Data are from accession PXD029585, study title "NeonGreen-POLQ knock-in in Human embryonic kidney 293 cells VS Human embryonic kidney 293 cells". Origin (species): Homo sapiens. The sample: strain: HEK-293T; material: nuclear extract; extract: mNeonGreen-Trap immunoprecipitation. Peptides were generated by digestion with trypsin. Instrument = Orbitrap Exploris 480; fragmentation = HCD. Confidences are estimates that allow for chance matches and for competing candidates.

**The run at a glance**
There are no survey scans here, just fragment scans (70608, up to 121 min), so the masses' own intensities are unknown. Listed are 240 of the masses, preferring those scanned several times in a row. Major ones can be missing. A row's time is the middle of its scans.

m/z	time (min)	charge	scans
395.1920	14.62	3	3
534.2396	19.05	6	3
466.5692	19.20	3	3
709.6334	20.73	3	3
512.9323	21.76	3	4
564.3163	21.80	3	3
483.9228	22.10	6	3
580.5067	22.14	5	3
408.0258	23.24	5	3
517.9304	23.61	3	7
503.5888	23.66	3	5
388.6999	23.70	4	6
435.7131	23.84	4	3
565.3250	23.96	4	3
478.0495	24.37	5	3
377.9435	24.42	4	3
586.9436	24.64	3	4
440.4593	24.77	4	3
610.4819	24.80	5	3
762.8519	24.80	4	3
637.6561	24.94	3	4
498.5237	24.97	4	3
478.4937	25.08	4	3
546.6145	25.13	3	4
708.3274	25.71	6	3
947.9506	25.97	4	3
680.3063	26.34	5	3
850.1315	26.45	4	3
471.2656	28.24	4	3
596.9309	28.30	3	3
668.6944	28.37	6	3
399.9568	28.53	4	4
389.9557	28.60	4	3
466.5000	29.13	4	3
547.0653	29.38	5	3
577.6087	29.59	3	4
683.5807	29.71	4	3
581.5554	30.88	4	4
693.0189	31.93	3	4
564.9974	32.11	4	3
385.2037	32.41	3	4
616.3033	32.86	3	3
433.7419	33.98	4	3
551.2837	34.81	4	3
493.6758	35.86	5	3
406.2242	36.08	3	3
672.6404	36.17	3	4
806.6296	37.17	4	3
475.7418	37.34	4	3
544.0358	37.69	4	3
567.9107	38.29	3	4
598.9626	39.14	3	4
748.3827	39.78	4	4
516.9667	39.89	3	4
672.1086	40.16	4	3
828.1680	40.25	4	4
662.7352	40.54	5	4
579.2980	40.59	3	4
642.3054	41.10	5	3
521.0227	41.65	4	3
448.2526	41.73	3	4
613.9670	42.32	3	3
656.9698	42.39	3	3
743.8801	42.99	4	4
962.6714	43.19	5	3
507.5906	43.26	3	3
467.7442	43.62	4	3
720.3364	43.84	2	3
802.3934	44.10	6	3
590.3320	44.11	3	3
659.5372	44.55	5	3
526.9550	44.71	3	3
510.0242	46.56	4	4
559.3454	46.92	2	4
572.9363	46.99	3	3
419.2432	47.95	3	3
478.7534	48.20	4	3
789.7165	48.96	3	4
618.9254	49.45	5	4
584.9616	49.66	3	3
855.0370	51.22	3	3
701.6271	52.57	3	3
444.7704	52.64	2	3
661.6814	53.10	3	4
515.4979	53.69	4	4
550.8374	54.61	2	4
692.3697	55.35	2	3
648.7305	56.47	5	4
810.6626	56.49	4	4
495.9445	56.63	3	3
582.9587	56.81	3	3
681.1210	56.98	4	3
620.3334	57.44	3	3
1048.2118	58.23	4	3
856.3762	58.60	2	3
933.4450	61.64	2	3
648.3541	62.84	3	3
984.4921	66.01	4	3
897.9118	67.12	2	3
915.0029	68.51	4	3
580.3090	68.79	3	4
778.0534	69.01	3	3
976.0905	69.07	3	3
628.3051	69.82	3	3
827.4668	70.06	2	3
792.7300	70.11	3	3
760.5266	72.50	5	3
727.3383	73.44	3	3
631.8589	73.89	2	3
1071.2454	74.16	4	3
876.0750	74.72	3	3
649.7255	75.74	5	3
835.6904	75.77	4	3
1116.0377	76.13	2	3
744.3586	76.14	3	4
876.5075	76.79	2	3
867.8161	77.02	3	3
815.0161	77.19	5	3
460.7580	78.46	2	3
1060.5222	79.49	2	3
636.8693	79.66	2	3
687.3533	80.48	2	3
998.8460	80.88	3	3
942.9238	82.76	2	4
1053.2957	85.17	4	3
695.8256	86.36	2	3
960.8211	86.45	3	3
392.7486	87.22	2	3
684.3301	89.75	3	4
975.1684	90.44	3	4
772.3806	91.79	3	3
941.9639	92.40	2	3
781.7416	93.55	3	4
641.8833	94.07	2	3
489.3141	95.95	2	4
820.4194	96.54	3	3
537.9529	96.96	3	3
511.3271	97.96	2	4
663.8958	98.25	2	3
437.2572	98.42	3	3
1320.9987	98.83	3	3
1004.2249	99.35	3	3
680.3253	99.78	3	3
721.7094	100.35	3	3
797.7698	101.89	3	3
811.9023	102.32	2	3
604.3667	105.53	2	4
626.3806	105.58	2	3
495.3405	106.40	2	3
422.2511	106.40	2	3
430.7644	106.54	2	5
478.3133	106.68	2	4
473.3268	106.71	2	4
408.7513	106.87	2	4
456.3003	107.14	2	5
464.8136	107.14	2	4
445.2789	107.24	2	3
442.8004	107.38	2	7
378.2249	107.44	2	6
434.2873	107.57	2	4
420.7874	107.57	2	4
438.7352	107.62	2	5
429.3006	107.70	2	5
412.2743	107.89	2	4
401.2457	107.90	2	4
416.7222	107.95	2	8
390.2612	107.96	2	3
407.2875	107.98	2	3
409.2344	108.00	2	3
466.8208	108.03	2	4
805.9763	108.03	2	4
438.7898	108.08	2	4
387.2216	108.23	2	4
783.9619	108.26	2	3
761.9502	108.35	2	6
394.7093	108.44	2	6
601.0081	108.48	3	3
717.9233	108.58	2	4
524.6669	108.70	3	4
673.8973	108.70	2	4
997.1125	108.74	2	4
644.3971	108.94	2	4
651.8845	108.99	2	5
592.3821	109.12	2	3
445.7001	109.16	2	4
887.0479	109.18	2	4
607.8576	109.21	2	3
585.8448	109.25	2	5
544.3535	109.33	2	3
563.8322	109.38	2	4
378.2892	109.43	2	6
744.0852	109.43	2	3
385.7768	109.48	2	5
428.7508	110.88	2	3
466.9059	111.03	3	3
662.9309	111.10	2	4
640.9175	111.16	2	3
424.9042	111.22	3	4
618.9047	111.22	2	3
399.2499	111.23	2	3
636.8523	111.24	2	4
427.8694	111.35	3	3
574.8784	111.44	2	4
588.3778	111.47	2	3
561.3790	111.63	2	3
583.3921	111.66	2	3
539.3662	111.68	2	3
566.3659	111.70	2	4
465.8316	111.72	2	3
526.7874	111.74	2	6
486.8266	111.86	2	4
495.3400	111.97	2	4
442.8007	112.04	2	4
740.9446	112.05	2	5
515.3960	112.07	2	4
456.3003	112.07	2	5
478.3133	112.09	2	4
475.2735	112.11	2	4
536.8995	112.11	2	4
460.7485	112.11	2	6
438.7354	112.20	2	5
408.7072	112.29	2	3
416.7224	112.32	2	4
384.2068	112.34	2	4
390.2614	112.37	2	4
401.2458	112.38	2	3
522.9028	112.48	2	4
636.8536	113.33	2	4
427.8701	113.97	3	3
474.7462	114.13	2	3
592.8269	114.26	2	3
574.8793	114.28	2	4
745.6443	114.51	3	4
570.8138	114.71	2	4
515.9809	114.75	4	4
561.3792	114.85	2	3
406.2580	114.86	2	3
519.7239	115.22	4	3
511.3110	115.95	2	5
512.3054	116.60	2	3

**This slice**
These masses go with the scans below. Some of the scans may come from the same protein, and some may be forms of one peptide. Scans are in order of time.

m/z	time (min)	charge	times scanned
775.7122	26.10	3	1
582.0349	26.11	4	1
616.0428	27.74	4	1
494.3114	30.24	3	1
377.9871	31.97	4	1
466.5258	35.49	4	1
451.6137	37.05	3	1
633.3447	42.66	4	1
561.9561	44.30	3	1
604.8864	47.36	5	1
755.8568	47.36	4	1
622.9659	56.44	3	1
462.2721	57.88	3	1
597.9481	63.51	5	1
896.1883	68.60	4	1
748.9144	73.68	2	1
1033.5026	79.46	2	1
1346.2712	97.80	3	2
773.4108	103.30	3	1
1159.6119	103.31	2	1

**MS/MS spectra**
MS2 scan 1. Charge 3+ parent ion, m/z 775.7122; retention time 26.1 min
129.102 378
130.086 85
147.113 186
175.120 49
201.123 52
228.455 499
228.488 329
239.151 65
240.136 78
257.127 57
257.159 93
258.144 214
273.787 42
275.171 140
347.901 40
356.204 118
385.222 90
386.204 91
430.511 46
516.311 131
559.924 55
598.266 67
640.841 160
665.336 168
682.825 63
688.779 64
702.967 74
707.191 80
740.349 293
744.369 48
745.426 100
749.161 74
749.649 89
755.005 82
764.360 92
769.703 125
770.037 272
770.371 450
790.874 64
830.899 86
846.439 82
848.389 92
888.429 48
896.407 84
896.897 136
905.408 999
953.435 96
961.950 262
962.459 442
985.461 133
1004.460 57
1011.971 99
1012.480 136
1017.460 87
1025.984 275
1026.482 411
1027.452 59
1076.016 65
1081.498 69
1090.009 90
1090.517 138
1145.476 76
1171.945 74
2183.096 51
Possible peptides:
1) QARPPDASAARGGEDTNDLQQK (90%)
Source protein: Protein Wiz (WIZ, O95785)
Ions assigned: 129.10 is y1-H2O | 130.09 is y1-NH3 | 147.11 is y1 | 257.16 is y2-H2O | 258.14 is y2-NH3 | 275.17 is y2 | 356.20 is b3 | 385.22 is y3-H2O | 386.20 is y3-NH3 | 516.31 is y4 | 665.34 is b6 | 740.35 is b15 2+ | 769.70 is parent-H2O 3+ | 770.04 is parent-NH3 3+ | 770.37 is parent-NH3 3+ 13C | 790.87 is b16 2+ | 830.90 is y16 2+ | 846.44 is y7 | 896.41 is b18-H2O 2+ | 896.90 is b18-NH3 2+ | 905.41 is b18 2+ | 953.44 is b19-NH3 2+ | 961.95 is b19 2+ | 962.46 is b19 2+ 13C | 985.46 is y19 2+ | 1017.46 is b20-NH3 2+ | 1025.98 is b20 2+ | 1026.48 is b20 2+ 13C | 1081.50 is b21-NH3 2+ | 1090.01 is b21 2+ | 1090.52 is b21 2+ 13C

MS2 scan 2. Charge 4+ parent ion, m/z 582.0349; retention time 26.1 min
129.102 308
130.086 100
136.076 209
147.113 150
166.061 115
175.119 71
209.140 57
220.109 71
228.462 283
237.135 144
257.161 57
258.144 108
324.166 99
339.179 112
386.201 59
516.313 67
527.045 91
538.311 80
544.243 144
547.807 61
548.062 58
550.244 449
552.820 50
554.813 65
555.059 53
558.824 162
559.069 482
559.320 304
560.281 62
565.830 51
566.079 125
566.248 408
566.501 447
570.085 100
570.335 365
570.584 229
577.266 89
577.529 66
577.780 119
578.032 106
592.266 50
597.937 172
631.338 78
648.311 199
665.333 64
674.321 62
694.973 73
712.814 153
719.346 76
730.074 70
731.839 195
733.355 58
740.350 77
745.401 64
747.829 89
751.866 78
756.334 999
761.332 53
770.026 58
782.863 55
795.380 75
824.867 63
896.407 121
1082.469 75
The same neutral mass as scan 1, at another charge and at about the same time. Recurring here: that scan's b6, b15 2+, y1 and y4.
Possible peptides:
1) QARPPDASAARGGEDTNDLQQK (90%)
Source protein: Protein Wiz (WIZ, O95785)
Ions assigned: 129.10 is y1-H2O | 130.09 is y1-NH3 | 147.11 is y1 | 257.16 is y2-H2O | 258.14 is y2-NH3 | 324.17 is b6-H2O 2+ | 339.18 is b3-NH3 | 386.20 is y3-NH3 | 516.31 is y4 | 577.53 is parent-H2O 4+ | 577.78 is parent-NH3 4+ | 578.03 is parent-NH3 4+ 13C | 631.34 is y5 | 648.31 is b6-NH3 | 665.33 is b6 | 674.32 is b14-NH3 2+ | 719.35 is b7-NH3 | 731.84 is b15-NH3 2+ | 740.35 is b15 2+ | 751.87 is y14 2+ | 795.38 is y15 2+ | 896.41 is b18-H2O 2+

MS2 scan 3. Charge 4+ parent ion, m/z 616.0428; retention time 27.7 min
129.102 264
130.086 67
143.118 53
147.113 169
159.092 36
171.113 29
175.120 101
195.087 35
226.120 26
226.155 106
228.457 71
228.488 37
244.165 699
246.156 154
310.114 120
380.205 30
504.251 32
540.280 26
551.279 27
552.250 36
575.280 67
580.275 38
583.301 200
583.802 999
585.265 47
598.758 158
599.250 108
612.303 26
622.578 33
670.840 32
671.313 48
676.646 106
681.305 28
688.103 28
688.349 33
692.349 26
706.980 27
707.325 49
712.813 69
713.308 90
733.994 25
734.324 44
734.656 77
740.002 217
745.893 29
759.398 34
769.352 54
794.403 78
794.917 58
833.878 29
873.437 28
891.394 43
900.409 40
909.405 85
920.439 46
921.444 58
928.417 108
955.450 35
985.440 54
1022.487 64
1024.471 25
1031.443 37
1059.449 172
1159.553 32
Possible peptides:
1) VANDRDQEMHIDLENKHGDPK (99%)
Source protein: Pre-mRNA-splicing factor CWC22 homolog (CWC22, Q9HCG8)
Ions assigned: 129.10 is y1-H2O | 130.09 is y1-NH3 | 143.12 is a2 | 147.11 is y1 | 171.11 is b2 | 226.16 is y2-H2O | 244.17 is y2 | 310.11 is internal HGD | 380.21 is internal NKH | 598.76 is b10 2+ | 671.31 is b6 | 712.81 is b12 2+ | 713.31 is b12 2+ 13C | 740.00 is b19 3+ | 769.35 is b13 2+ | 833.88 is b14 2+ | 928.42 is b8 | 1022.49 is y17-H2O 2+ | 1059.45 is b9

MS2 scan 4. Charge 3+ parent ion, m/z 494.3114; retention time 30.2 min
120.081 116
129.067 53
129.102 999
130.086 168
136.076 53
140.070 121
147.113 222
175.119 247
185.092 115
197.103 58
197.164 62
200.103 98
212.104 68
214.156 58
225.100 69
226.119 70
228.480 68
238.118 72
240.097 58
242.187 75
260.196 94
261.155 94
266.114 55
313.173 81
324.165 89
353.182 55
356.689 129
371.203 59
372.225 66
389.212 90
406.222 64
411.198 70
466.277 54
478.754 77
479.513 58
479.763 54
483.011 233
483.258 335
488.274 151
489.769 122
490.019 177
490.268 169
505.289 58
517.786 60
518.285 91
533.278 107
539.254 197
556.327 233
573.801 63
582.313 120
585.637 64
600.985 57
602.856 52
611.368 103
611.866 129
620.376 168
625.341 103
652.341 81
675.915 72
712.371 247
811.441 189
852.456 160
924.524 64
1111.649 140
Possible peptides:
1) KLKPEQIRVEIK (90%)
Source protein: Protein Wiz (WIZ, O95785)
Ions assigned: 129.10 is y1-H2O | 130.09 is y1-NH3 | 147.11 is y1 | 242.19 is b2 | 260.20 is y2 | 556.33 is y9 2+ | 602.86 is b10-NH3 2+ | 611.37 is b10 2+ | 611.87 is y10-NH3 2+ | 620.38 is y10 2+ | 1111.65 is y9
Another precursor seems to contribute: QTAQQIVSHVQNK, 3+, precursor 494.27. Ions: 261.16 is y2 | 389.21 is y3 | 625.34 is y5 | 712.37 is y6 | 811.44 is y7 | 924.52 is y8

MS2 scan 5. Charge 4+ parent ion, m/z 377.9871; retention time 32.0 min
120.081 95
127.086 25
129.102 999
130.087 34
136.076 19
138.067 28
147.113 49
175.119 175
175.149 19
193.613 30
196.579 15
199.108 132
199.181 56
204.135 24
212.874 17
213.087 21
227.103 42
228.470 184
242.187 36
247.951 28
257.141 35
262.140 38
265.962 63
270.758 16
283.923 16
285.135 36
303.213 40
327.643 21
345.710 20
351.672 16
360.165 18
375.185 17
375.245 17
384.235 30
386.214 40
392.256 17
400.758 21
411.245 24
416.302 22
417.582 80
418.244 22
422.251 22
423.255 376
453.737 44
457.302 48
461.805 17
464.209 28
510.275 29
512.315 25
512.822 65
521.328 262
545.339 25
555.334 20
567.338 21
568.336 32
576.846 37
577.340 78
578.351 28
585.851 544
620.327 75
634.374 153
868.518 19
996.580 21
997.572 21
Possible peptides:
1) LKPEQIRVEIKR (99%)
Source protein: Protein Wiz (WIZ, O95785)
Ions assigned: 175.12 is y1 | 199.11 is internal PE-CO | 227.10 is internal PE | 242.19 is b2 | 303.21 is y2 | 400.76 is y6 2+ | 416.30 is y3 | 423.26 is y10 3+ | 457.30 is y7 2+ | 512.32 is y8-H2O 2+ | 512.82 is y8-NH3 2+ | 521.33 is y8 2+ | 545.34 is y4 | 576.85 is y9-H2O 2+ | 577.34 is y9-NH3 2+ | 585.85 is y9 2+ | 634.37 is y10 2+

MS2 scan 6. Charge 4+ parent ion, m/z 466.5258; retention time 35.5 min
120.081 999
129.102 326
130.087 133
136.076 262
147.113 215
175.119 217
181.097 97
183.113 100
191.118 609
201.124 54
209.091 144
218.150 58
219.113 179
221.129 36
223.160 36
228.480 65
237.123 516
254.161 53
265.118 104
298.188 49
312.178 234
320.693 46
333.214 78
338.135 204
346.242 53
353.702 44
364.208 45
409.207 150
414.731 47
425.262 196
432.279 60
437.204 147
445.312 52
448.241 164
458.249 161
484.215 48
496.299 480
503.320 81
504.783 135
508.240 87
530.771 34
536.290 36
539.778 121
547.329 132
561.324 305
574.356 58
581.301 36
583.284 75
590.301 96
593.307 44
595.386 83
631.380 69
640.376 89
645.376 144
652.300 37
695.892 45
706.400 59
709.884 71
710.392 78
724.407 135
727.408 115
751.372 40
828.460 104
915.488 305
Possible peptides:
1) RPLQEDRLLPAEVKAK (99%)
Source protein: Protein Wiz (WIZ, O95785)
Ions assigned: 129.10 is y1-H2O | 130.09 is y1-NH3 | 147.11 is y1 | 175.12 is b3-H2O 2+ | 201.12 is y2-NH3 | 218.15 is y2 | 223.16 is y4 2+ | 254.16 is b2 | 346.24 is y3 | 445.31 is y4 | 448.24 is b7 2+ | 504.78 is b8 2+ | 561.32 is b9 2+ | 574.36 is y5 | 645.38 is b11 2+ | 709.88 is b12 2+ | 710.39 is b12 2+ 13C
Another precursor seems to contribute: AFTYSTSHAVSVK, 3+, precursor 466.57. Ions: 219.11 is b2 | 333.21 is y3 | 432.28 is y4 | 503.32 is y5 | 640.38 is y6 | 727.41 is y7 | 828.46 is y8 | 915.49 is y9

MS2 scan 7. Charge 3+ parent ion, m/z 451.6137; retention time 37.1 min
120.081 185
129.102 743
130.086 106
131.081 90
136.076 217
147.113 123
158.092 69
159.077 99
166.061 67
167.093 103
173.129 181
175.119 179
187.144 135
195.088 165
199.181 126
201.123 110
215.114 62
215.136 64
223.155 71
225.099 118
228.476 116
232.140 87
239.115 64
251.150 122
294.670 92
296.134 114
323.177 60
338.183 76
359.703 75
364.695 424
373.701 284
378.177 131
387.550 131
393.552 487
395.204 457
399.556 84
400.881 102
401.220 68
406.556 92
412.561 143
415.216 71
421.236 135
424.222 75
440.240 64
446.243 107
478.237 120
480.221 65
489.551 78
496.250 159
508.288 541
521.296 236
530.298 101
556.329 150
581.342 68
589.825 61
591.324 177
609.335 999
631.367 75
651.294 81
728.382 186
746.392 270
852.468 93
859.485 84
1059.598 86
Possible peptides:
1) LKPEQIRVEIK (60%)
Source protein: Protein Wiz (WIZ, O95785), if the peptide is right
Ions assigned: 129.10 is y1-H2O | 130.09 is y1-NH3 | 147.11 is y1 | 556.33 is y9 2+
Another precursor seems to contribute: TGHSLLHTLYGR, 3+, precursor 452.25. Ions: 159.08 is b2 | 175.12 is y1 | 232.14 is y2 | 296.13 is b3 | 395.20 is y3 | 496.25 is b5 | 508.29 is y4 | 609.34 is b6 | 746.39 is b7 | 1059.60 is y9

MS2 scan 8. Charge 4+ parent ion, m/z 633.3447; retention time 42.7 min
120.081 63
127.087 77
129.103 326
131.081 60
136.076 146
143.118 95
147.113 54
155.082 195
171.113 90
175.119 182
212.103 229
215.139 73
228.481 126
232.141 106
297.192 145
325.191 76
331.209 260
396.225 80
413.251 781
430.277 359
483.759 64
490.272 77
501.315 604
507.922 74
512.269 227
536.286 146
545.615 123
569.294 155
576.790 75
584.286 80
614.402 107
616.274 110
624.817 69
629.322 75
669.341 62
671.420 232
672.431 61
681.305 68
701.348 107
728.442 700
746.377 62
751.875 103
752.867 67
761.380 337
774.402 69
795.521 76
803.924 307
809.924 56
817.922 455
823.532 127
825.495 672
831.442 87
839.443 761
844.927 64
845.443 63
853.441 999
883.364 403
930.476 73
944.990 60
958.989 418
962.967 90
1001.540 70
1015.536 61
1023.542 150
Possible peptides:
1) SAGHGRDSDKRPSLGLAPGGLAVVGR (99%)
Source protein: Protein Wiz (WIZ, O95785)
Ions assigned: 127.09 is internal PG-CO | 131.08 is a2 | 143.12 is internal LG-CO | 155.08 is internal PG | 171.11 is internal LG | 175.12 is y1 | 212.10 is internal PGG | 232.14 is y2 | 331.21 is y3 | 396.23 is internal PGGLA | 413.25 is y9 2+ | 430.28 is y4 | 501.32 is y5 | 507.92 is b15 3+ | 545.62 is b16 3+ | 569.29 is b17 3+ | 584.29 is b11 2+ | 614.40 is y6 | 671.42 is y7 | 681.31 is b7 | 728.44 is y8 | 752.87 is b15-NH3 2+ | 761.38 is b15 2+ | 817.92 is b16 2+ | 825.50 is y9 | 844.93 is b17-NH3 2+ | 853.44 is b17 2+ | 883.36 is b9 | 930.48 is b19 2+ | 958.99 is b20 2+ | 1015.54 is b21 2+

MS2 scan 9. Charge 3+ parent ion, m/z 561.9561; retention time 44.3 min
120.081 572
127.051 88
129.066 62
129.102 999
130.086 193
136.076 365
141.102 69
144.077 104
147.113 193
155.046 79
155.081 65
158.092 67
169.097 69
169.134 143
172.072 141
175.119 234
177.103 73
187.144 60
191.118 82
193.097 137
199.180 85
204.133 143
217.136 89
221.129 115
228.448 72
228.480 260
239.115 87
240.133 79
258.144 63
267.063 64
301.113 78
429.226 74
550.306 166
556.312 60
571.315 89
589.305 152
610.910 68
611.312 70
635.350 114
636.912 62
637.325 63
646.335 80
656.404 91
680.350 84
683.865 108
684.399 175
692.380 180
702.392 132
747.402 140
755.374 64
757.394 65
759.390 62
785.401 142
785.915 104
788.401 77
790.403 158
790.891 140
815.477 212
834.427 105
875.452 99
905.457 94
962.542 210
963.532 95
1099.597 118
Possible peptides:
1) NGENGIHFLLNRDGK (99%)
Source protein: G-rich sequence factor 1 (GRSF1, Q12849)
Ions assigned: 120.08 is immonium F | 129.10 is y1-H2O | 130.09 is y1-NH3 | 144.08 is a2 | 147.11 is y1 | 155.05 is b2-NH3 | 172.07 is b2 | 204.13 is y2 | 301.11 is b3 | 550.31 is y9 2+ | 589.31 is y5 | 635.35 is y11 2+ | 683.87 is y12-NH3 2+ | 692.38 is y12 2+ | 702.39 is y6 | 785.40 is y14 2+ | 815.48 is y7 | 962.54 is y8 | 1099.60 is y9

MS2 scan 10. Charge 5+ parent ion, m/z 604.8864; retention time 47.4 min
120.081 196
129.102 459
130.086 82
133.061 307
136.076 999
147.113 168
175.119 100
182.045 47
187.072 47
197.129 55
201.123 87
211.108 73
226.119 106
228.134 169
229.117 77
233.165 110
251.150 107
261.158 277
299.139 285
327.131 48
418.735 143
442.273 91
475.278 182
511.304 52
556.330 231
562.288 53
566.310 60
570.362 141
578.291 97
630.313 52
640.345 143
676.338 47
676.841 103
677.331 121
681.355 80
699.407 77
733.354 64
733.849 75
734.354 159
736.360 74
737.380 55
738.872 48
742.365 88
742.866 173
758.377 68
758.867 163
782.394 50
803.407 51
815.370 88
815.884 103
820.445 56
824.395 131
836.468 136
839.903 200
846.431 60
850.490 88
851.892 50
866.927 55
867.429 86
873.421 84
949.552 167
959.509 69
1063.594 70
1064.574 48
Possible peptides:
1) VQIDTFKENENGEYTEHLHSASCQIK (90%)
Source protein: Alpha-globin transcription factor CP2 (TFCP2, Q12800)
Ions assigned: 120.08 is immonium F | 129.10 is y1-H2O | 130.09 is y1-NH3 | 136.08 is immonium Y | 147.11 is y1 | 211.11 is b2-NH3 | 228.13 is b2 | 562.29 is y10 2+ | 578.29 is y5 | 677.33 is y12 2+ | 736.36 is y7 | 758.87 is y13 2+ | 851.89 is y15 2+ | 873.42 is y8
Another precursor seems to contribute: FLLHEPIVNK, 2+, precursor 605.35. Ions: 261.16 is b2 | 511.30 is b4 | 570.36 is y5 | 640.35 is b5 | 699.41 is y6 | 949.55 is b8 | 1063.59 is b9

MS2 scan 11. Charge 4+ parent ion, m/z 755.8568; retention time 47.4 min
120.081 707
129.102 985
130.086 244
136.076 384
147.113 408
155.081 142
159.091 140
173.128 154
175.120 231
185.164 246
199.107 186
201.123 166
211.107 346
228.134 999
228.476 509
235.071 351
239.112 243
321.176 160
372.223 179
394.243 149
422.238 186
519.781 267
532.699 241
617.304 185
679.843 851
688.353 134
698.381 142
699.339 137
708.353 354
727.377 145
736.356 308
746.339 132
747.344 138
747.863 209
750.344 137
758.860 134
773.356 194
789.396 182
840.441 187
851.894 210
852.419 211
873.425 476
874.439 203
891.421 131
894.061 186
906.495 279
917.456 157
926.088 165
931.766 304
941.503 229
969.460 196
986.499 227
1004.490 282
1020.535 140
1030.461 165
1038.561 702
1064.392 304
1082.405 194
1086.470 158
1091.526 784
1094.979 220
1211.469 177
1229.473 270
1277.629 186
The same neutral mass as scan 10, at another charge and at about the same time. The peaks in common include scan 10's b2, y1, y7, y8, y13 2+ and y15 2+.
Possible peptides:
1) VQIDTFKENENGEYTEHLHSASCQIK (90%)
Source protein: Alpha-globin transcription factor CP2 (TFCP2, Q12800)
Ions assigned: 120.08 is immonium F | 129.10 is y1-H2O | 130.09 is y1-NH3 | 136.08 is immonium Y | 147.11 is y1 | 211.11 is b2-NH3 | 228.13 is b2 | 736.36 is y7 | 750.34 is y13-NH3 2+ | 758.86 is y13 2+ | 851.89 is y15 2+ | 873.43 is y8 | 894.06 is y23 3+ | 931.77 is y24 3+ | 986.50 is y9 | 1030.46 is y18 2+ | 1086.47 is y19-NH3 2+ | 1094.98 is y19 2+

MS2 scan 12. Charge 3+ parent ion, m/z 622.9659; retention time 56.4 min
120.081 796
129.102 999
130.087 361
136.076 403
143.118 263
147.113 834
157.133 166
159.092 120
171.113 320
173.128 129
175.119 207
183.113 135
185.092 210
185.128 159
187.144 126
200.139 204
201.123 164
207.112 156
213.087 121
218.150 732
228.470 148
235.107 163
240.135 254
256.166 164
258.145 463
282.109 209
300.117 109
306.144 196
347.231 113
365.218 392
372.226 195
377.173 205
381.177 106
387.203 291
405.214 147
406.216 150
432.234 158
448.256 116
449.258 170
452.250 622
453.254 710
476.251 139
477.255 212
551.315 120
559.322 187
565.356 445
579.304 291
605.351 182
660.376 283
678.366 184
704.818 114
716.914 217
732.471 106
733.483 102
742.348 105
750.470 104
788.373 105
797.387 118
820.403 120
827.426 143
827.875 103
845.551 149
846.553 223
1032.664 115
Possible peptides:
1) AQTSYGFAMLAESPHTR (50%)
Source protein: C2 calcium-dependent domain-containing protein 4C (C2CD4C, Q8TF44), if the peptide is right
Ions assigned: 120.08 is immonium F | 136.08 is immonium Y | 175.12 is y1 | 207.11 is y3 2+ | 579.30 is y5-H2O | 797.39 is y7

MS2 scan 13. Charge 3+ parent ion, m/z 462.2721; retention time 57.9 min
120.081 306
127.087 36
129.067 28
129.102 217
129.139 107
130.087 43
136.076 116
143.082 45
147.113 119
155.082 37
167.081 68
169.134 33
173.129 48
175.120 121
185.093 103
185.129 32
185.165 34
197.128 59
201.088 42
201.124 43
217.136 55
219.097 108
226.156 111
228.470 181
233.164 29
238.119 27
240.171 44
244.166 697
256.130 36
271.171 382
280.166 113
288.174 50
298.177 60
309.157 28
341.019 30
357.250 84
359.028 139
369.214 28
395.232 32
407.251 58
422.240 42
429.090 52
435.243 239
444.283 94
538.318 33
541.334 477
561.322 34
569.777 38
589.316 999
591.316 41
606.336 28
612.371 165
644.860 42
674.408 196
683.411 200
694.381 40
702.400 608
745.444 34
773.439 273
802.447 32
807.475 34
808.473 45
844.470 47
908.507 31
Possible peptides:
1) K[+28.0313]MFPGLAAPSLPK (80%)
Source protein: Protein Wiz (WIZ, O95785), if the peptide is right
Ions assigned: 120.08 is immonium F | 127.09 is internal PG-CO | 129.10 is y1-H2O | 129.14 is a1 | 130.09 is y1-NH3 | 136.08 is b2-NH3 2+ | 143.08 is internal AA | 147.11 is y1 | 155.08 is internal PG | 167.08 is internal PS-H2O | 173.13 is internal SL-CO | 185.09 is internal PS | 185.13 is internal LA | 201.12 is internal SL | 226.16 is y2-H2O | 238.12 is internal APS-H2O | 244.17 is y2 | 256.13 is internal APS | 271.17 is y5 2+ | 288.17 is b2 | 298.18 is y6-NH3 2+ | 357.25 is y3 | 369.21 is internal APSL | 395.23 is internal PSLP | 407.25 is a3 | 435.24 is b3 | 444.28 is y4 | 541.33 is y5 | 561.32 is a5 | 589.32 is b5 | 612.37 is y6 | 674.41 is a6 | 683.41 is y7 | 702.40 is b6 | 745.44 is a7 | 773.44 is b7 | 844.47 is b8

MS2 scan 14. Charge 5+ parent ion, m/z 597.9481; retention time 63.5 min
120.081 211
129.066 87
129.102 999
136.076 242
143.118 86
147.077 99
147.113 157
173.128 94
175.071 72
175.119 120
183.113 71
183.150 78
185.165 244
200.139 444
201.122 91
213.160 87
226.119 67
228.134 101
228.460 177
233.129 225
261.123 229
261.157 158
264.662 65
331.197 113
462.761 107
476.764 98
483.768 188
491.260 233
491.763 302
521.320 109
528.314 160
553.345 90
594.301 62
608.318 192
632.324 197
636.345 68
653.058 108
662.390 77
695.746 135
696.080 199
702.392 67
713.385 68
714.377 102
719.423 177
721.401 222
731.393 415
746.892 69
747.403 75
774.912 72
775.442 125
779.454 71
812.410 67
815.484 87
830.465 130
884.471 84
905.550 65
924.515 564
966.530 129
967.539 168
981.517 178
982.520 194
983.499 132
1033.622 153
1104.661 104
Possible peptides:
1) SSSLKEVVAGAPRPGLLSLAKPLDAPAVNK (90%)
Source protein: Protein Wiz (WIZ, O95785)
Ions assigned: 129.10 is y1-H2O | 147.08 is a2 | 147.11 is y1 | 175.07 is b2 | 226.12 is internal GAP | 228.13 is internal VAG | 261.16 is y2 | 264.66 is y5 2+ | 462.76 is y9 2+ | 521.32 is internal PRPGL | 528.31 is y5 | 632.32 is b6 | 653.06 is y19 3+ | 662.39 is y13 2+ | 695.75 is y21 3+ | 696.08 is y21 3+ 13C | 713.39 is b7-H2O | 714.38 is y7 | 719.42 is y22 3+ | 731.39 is b7 | 775.44 is b16 2+ | 830.47 is b8 | 884.47 is b9-NH3 | 924.52 is y9

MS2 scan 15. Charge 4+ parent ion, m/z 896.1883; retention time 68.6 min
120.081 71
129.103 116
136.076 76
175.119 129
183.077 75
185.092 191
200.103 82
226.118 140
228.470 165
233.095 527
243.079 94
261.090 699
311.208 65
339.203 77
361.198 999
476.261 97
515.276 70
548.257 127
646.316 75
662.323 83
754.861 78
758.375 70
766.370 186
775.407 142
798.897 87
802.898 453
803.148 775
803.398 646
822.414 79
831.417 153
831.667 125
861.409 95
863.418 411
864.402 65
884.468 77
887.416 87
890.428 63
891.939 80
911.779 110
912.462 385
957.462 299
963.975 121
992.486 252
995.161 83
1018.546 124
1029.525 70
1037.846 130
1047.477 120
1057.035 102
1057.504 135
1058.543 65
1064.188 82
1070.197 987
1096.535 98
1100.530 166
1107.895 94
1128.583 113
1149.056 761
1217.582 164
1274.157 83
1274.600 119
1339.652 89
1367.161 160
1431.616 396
Possible peptides:
1) EMLPGALHGELHPSEGPWGAPREDMTPLNLSSR (90%)
Source protein: Protein Wiz (WIZ, O95785)
Ions assigned: 175.12 is y1 | 185.09 is internal PS | 226.12 is internal PGA | 233.10 is a2 | 243.08 is b2-H2O | 261.09 is b2 | 339.20 is internal LPGA | 476.26 is internal PGALH | 758.38 is y13 2+ | 766.37 is y21 3+ | 802.90 is y30 4+ | 803.15 is y30 4+ 13C | 803.40 is y30 4+ 13C2 | 822.41 is y15 2+ | 831.42 is b8-H2O | 891.94 is parent-NH3 4+ | 911.78 is y25 3+ | 957.46 is y26 3+ | 963.98 is y17 2+ | 992.49 is y18 2+ | 995.16 is y27 3+ | 1018.55 is y9 | 1037.85 is y29 3+ | 1070.20 is y30 3+ | 1100.53 is y20 2+ | 1107.90 is y31 3+ | 1149.06 is y21 2+ | 1217.58 is y22 2+ | 1367.16 is y25 2+

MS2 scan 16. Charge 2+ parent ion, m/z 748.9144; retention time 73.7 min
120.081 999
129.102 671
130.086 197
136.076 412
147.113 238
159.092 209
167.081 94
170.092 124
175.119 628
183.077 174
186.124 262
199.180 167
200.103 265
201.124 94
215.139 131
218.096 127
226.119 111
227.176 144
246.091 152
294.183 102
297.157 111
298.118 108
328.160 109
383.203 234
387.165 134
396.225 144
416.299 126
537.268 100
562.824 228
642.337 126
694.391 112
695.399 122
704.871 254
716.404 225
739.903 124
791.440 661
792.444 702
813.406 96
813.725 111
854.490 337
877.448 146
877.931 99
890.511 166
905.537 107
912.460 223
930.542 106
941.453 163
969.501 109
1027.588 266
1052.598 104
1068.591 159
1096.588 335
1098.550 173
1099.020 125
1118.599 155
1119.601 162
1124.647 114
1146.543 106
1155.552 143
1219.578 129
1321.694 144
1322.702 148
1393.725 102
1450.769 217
Possible peptides: none found
Part of the spectrum fits: LLIQVGHEPMPPTLGTNVLGR, 3+, precursor 748.09. Ions: 175.12 is y1 | 227.18 is b2 | 716.40 is y7 | 890.51 is b8 | 930.54 is y9 | 1027.59 is y10 | 1118.60 is b10 | 1124.65 is y11

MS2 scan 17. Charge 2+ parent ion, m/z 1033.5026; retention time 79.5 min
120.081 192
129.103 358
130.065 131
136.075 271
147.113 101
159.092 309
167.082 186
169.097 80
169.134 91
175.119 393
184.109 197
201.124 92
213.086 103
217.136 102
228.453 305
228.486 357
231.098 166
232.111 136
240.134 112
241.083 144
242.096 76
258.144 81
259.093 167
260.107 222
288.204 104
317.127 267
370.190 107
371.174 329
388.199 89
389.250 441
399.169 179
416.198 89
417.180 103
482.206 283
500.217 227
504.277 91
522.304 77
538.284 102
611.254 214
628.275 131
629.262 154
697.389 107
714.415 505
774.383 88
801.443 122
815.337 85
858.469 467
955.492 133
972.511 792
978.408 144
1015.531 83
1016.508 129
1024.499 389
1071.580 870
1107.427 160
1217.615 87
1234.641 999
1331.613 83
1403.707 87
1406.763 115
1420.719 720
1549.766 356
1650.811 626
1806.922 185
Possible peptides:
1) QMGVTEWYVNGSPIDTLR (99%)
Source protein: Protein Wiz (WIZ, O95785)
Ions assigned: 136.08 is immonium Y | 159.09 is immonium W | 175.12 is y1 | 201.12 is internal VT | 213.09 is internal TE-H2O | 231.10 is internal TE | 232.11 is a2 | 240.13 is internal GVT-H2O | 242.10 is b2-H2O | 258.14 is internal GVT | 260.11 is b2 | 288.20 is y2 | 317.13 is b3 | 388.20 is a4 | 389.25 is y3 | 399.17 is b4-NH3 | 416.20 is b4 | 417.18 is internal TEW | 500.22 is b5-NH3 | 504.28 is y4 | 628.28 is b6-H2O | 629.26 is b6-NH3 | 697.39 is y6-NH3 | 714.42 is y6 | 801.44 is y7 | 815.34 is b7-NH3 | 858.47 is y8 | 955.49 is y9-NH3 | 972.51 is y9 | 978.41 is b8-NH3 | 1024.50 is parent-H2O 2+ | 1071.58 is y10 | 1217.62 is y11-NH3 | 1234.64 is y11 | 1403.71 is y12-NH3 | 1420.72 is y12 | 1549.77 is y13 | 1650.81 is y14 | 1806.92 is y16

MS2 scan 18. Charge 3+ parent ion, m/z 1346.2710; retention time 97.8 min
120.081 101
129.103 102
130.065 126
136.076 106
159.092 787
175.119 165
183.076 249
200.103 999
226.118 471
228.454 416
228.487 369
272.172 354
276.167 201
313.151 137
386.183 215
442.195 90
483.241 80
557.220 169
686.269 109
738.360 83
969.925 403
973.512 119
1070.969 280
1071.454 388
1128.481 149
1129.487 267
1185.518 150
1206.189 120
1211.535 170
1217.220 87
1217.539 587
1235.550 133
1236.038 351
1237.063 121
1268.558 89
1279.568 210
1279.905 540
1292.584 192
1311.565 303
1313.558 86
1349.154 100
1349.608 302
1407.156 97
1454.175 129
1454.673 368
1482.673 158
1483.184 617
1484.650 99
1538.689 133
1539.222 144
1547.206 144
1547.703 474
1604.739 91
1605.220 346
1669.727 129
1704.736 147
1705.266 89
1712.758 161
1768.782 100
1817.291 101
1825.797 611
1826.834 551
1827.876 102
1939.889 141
Possible peptides:
1) AQWPQSEDEGPLNLTLDSDGGRELDCQLCGAWFETR (90%)
Source protein: a variant or close relative of Protein Wiz (WIZ, O95785)
Ions assigned: 120.08 is immonium F | 159.09 is immonium W | 175.12 is y1 | 183.08 is b2-NH3 | 200.10 is b2 | 276.17 is y2 | 313.15 is internal PQS | 386.18 is b3 | 442.20 is internal PQSE | 483.24 is b4 | 557.22 is internal PQSED | 738.36 is y5 | 1129.49 is y20 2+ | 1279.91 is y34 3+ | 1539.22 is y28-H2O 2+ | 1547.70 is b14-H2O | 1705.27 is y31-NH3 2+ | 1768.78 is y32-H2O 2+ | 1826.83 is y15

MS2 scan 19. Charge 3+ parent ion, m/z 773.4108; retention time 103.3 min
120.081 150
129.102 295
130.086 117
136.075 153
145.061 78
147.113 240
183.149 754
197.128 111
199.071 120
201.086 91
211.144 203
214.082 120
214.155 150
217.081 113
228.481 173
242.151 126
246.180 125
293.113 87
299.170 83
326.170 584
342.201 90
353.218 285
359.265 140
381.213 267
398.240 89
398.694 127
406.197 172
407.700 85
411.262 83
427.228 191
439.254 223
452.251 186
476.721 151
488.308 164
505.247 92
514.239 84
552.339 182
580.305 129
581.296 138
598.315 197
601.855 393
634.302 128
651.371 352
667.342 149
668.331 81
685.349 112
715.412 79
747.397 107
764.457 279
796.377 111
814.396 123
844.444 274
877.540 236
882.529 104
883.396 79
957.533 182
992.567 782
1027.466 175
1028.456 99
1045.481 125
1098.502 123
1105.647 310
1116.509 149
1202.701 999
Possible peptides:
1) QLGVAESESSGAPIDLLYELVK (99%)
Source protein: Protein Wiz (WIZ, O95785)
Ions assigned: 129.10 is y1-H2O | 130.09 is y1-NH3 | 136.08 is immonium Y | 145.06 is internal SG | 147.11 is y1 | 183.15 is internal PI-CO | 199.07 is internal ES-H2O | 201.09 is internal AE | 211.14 is internal PI | 214.16 is a2 | 217.08 is internal ES | 242.15 is b2 | 246.18 is y2 | 293.11 is internal YE | 299.17 is b3 | 326.17 is internal PID | 342.20 is internal IDL | 359.27 is y3 | 381.21 is b4-NH3 | 398.24 is b4 | 406.20 is internal LYE | 439.25 is internal PIDL | 452.25 is b5-NH3 | 488.31 is y4 | 552.34 is internal PIDLL | 580.31 is b6-H2O | 581.30 is b6-NH3 | 598.32 is b6 | 601.86 is y10 2+ | 651.37 is y5 | 667.34 is b7-H2O | 668.33 is b7-NH3 | 685.35 is b7 | 764.46 is y6 | 796.38 is b8-H2O | 814.40 is b8 | 877.54 is y7 | 992.57 is y8 | 1027.47 is b11-H2O | 1028.46 is b11-NH3 | 1045.48 is b11 | 1098.50 is b12-H2O | 1105.65 is y9 | 1116.51 is b12 | 1202.70 is y10

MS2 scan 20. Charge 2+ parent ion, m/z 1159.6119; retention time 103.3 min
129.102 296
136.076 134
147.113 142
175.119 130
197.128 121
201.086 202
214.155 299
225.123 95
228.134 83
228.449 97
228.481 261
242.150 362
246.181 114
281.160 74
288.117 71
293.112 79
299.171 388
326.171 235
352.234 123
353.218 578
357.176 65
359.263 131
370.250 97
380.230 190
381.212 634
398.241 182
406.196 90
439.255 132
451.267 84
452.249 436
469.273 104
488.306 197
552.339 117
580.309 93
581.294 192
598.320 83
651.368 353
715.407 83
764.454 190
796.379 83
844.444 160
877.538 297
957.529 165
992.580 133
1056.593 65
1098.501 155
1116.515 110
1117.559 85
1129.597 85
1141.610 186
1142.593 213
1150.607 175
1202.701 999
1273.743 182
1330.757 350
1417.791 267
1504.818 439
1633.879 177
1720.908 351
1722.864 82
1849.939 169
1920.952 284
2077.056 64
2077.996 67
The same neutral mass as scan 19, at another charge and at about the same time. Recurring here: scan 19's y2, y3, y4, y5, y6, y7, y8 and y10.
Possible peptides:
1) QLGVAESESSGAPIDLLYELVK (99%)
Source protein: Protein Wiz (WIZ, O95785)
Ions assigned: 129.10 is y1-H2O | 136.08 is immonium Y | 147.11 is y1 | 201.09 is internal AE | 214.16 is a2 | 225.12 is b2-NH3 | 228.13 is internal GVA | 242.15 is b2 | 246.18 is y2 | 281.16 is b3-H2O | 288.12 is internal AES | 293.11 is internal YE | 299.17 is b3 | 326.17 is internal PID | 357.18 is internal GVAE | 359.26 is y3 | 380.23 is b4-H2O | 381.21 is b4-NH3 | 398.24 is b4 | 406.20 is internal LYE | 439.26 is internal PIDL | 451.27 is b5-H2O | 452.25 is b5-NH3 | 469.27 is b5 | 488.31 is y4 | 552.34 is internal PIDLL | 580.31 is b6-H2O | 581.29 is b6-NH3 | 598.32 is b6 | 651.37 is y5 | 764.45 is y6 | 796.38 is b8-H2O | 877.54 is y7 | 992.58 is y8 | 1098.50 is b12-H2O | 1116.52 is b12 | 1150.61 is parent-H2O 2+ | 1202.70 is y10 | 1273.74 is y11 | 1330.76 is y12 | 1417.79 is y13 | 1504.82 is y14 | 1633.88 is y15 | 1720.91 is y16 | 1849.94 is y17 | 1920.95 is y18 | 2077.06 is y20

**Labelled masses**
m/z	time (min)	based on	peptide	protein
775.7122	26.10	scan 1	QARPPDASAARGGEDTNDLQQK	WIZ
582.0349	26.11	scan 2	QARPPDASAARGGEDTNDLQQK	WIZ
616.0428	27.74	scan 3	VANDRDQEMHIDLENKHGDPK	CWC22
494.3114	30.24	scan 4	KLKPEQIRVEIK	WIZ
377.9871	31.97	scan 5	LKPEQIRVEIKR	WIZ
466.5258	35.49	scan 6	RPLQEDRLLPAEVKAK	WIZ
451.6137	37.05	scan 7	LKPEQIRVEIK (uncertain)	WIZ, if the peptide is right
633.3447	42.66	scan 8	SAGHGRDSDKRPSLGLAPGGLAVVGR	WIZ
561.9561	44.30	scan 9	NGENGIHFLLNRDGK	GRSF1
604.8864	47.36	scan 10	VQIDTFKENENGEYTEHLHSASCQIK	TFCP2
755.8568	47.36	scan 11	VQIDTFKENENGEYTEHLHSASCQIK	TFCP2
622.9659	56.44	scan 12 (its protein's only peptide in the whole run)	AQTSYGFAMLAESPHTR (only a guess)	C2CD4C, if the peptide is right (rests on one peptide)
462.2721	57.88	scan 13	K[+28.0313]MFPGLAAPSLPK (uncertain)	WIZ, if the peptide is right
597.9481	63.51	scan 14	SSSLKEVVAGAPRPGLLSLAKPLDAPAVNK	WIZ
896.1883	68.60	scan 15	EMLPGALHGELHPSEGPWGAPREDMTPLNLSSR	WIZ
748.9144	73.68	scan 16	no label	-
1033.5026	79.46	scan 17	QMGVTEWYVNGSPIDTLR	WIZ
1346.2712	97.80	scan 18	AQWPQSEDEGPLNLTLDSDGGRELDCQLCGAWFETR	a variant or close relative of WIZ
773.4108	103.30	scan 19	QLGVAESESSGAPIDLLYELVK	WIZ
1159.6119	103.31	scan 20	QLGVAESESSGAPIDLLYELVK	WIZ

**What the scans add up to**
- Scans 1, 2, 4, 5, 6, 8, 14, 15, 17, 18, 19 and 20: 10 peptides of Protein Wiz (WIZ, O95785) or of its close relatives. Scans 7 and 13 may belong here too.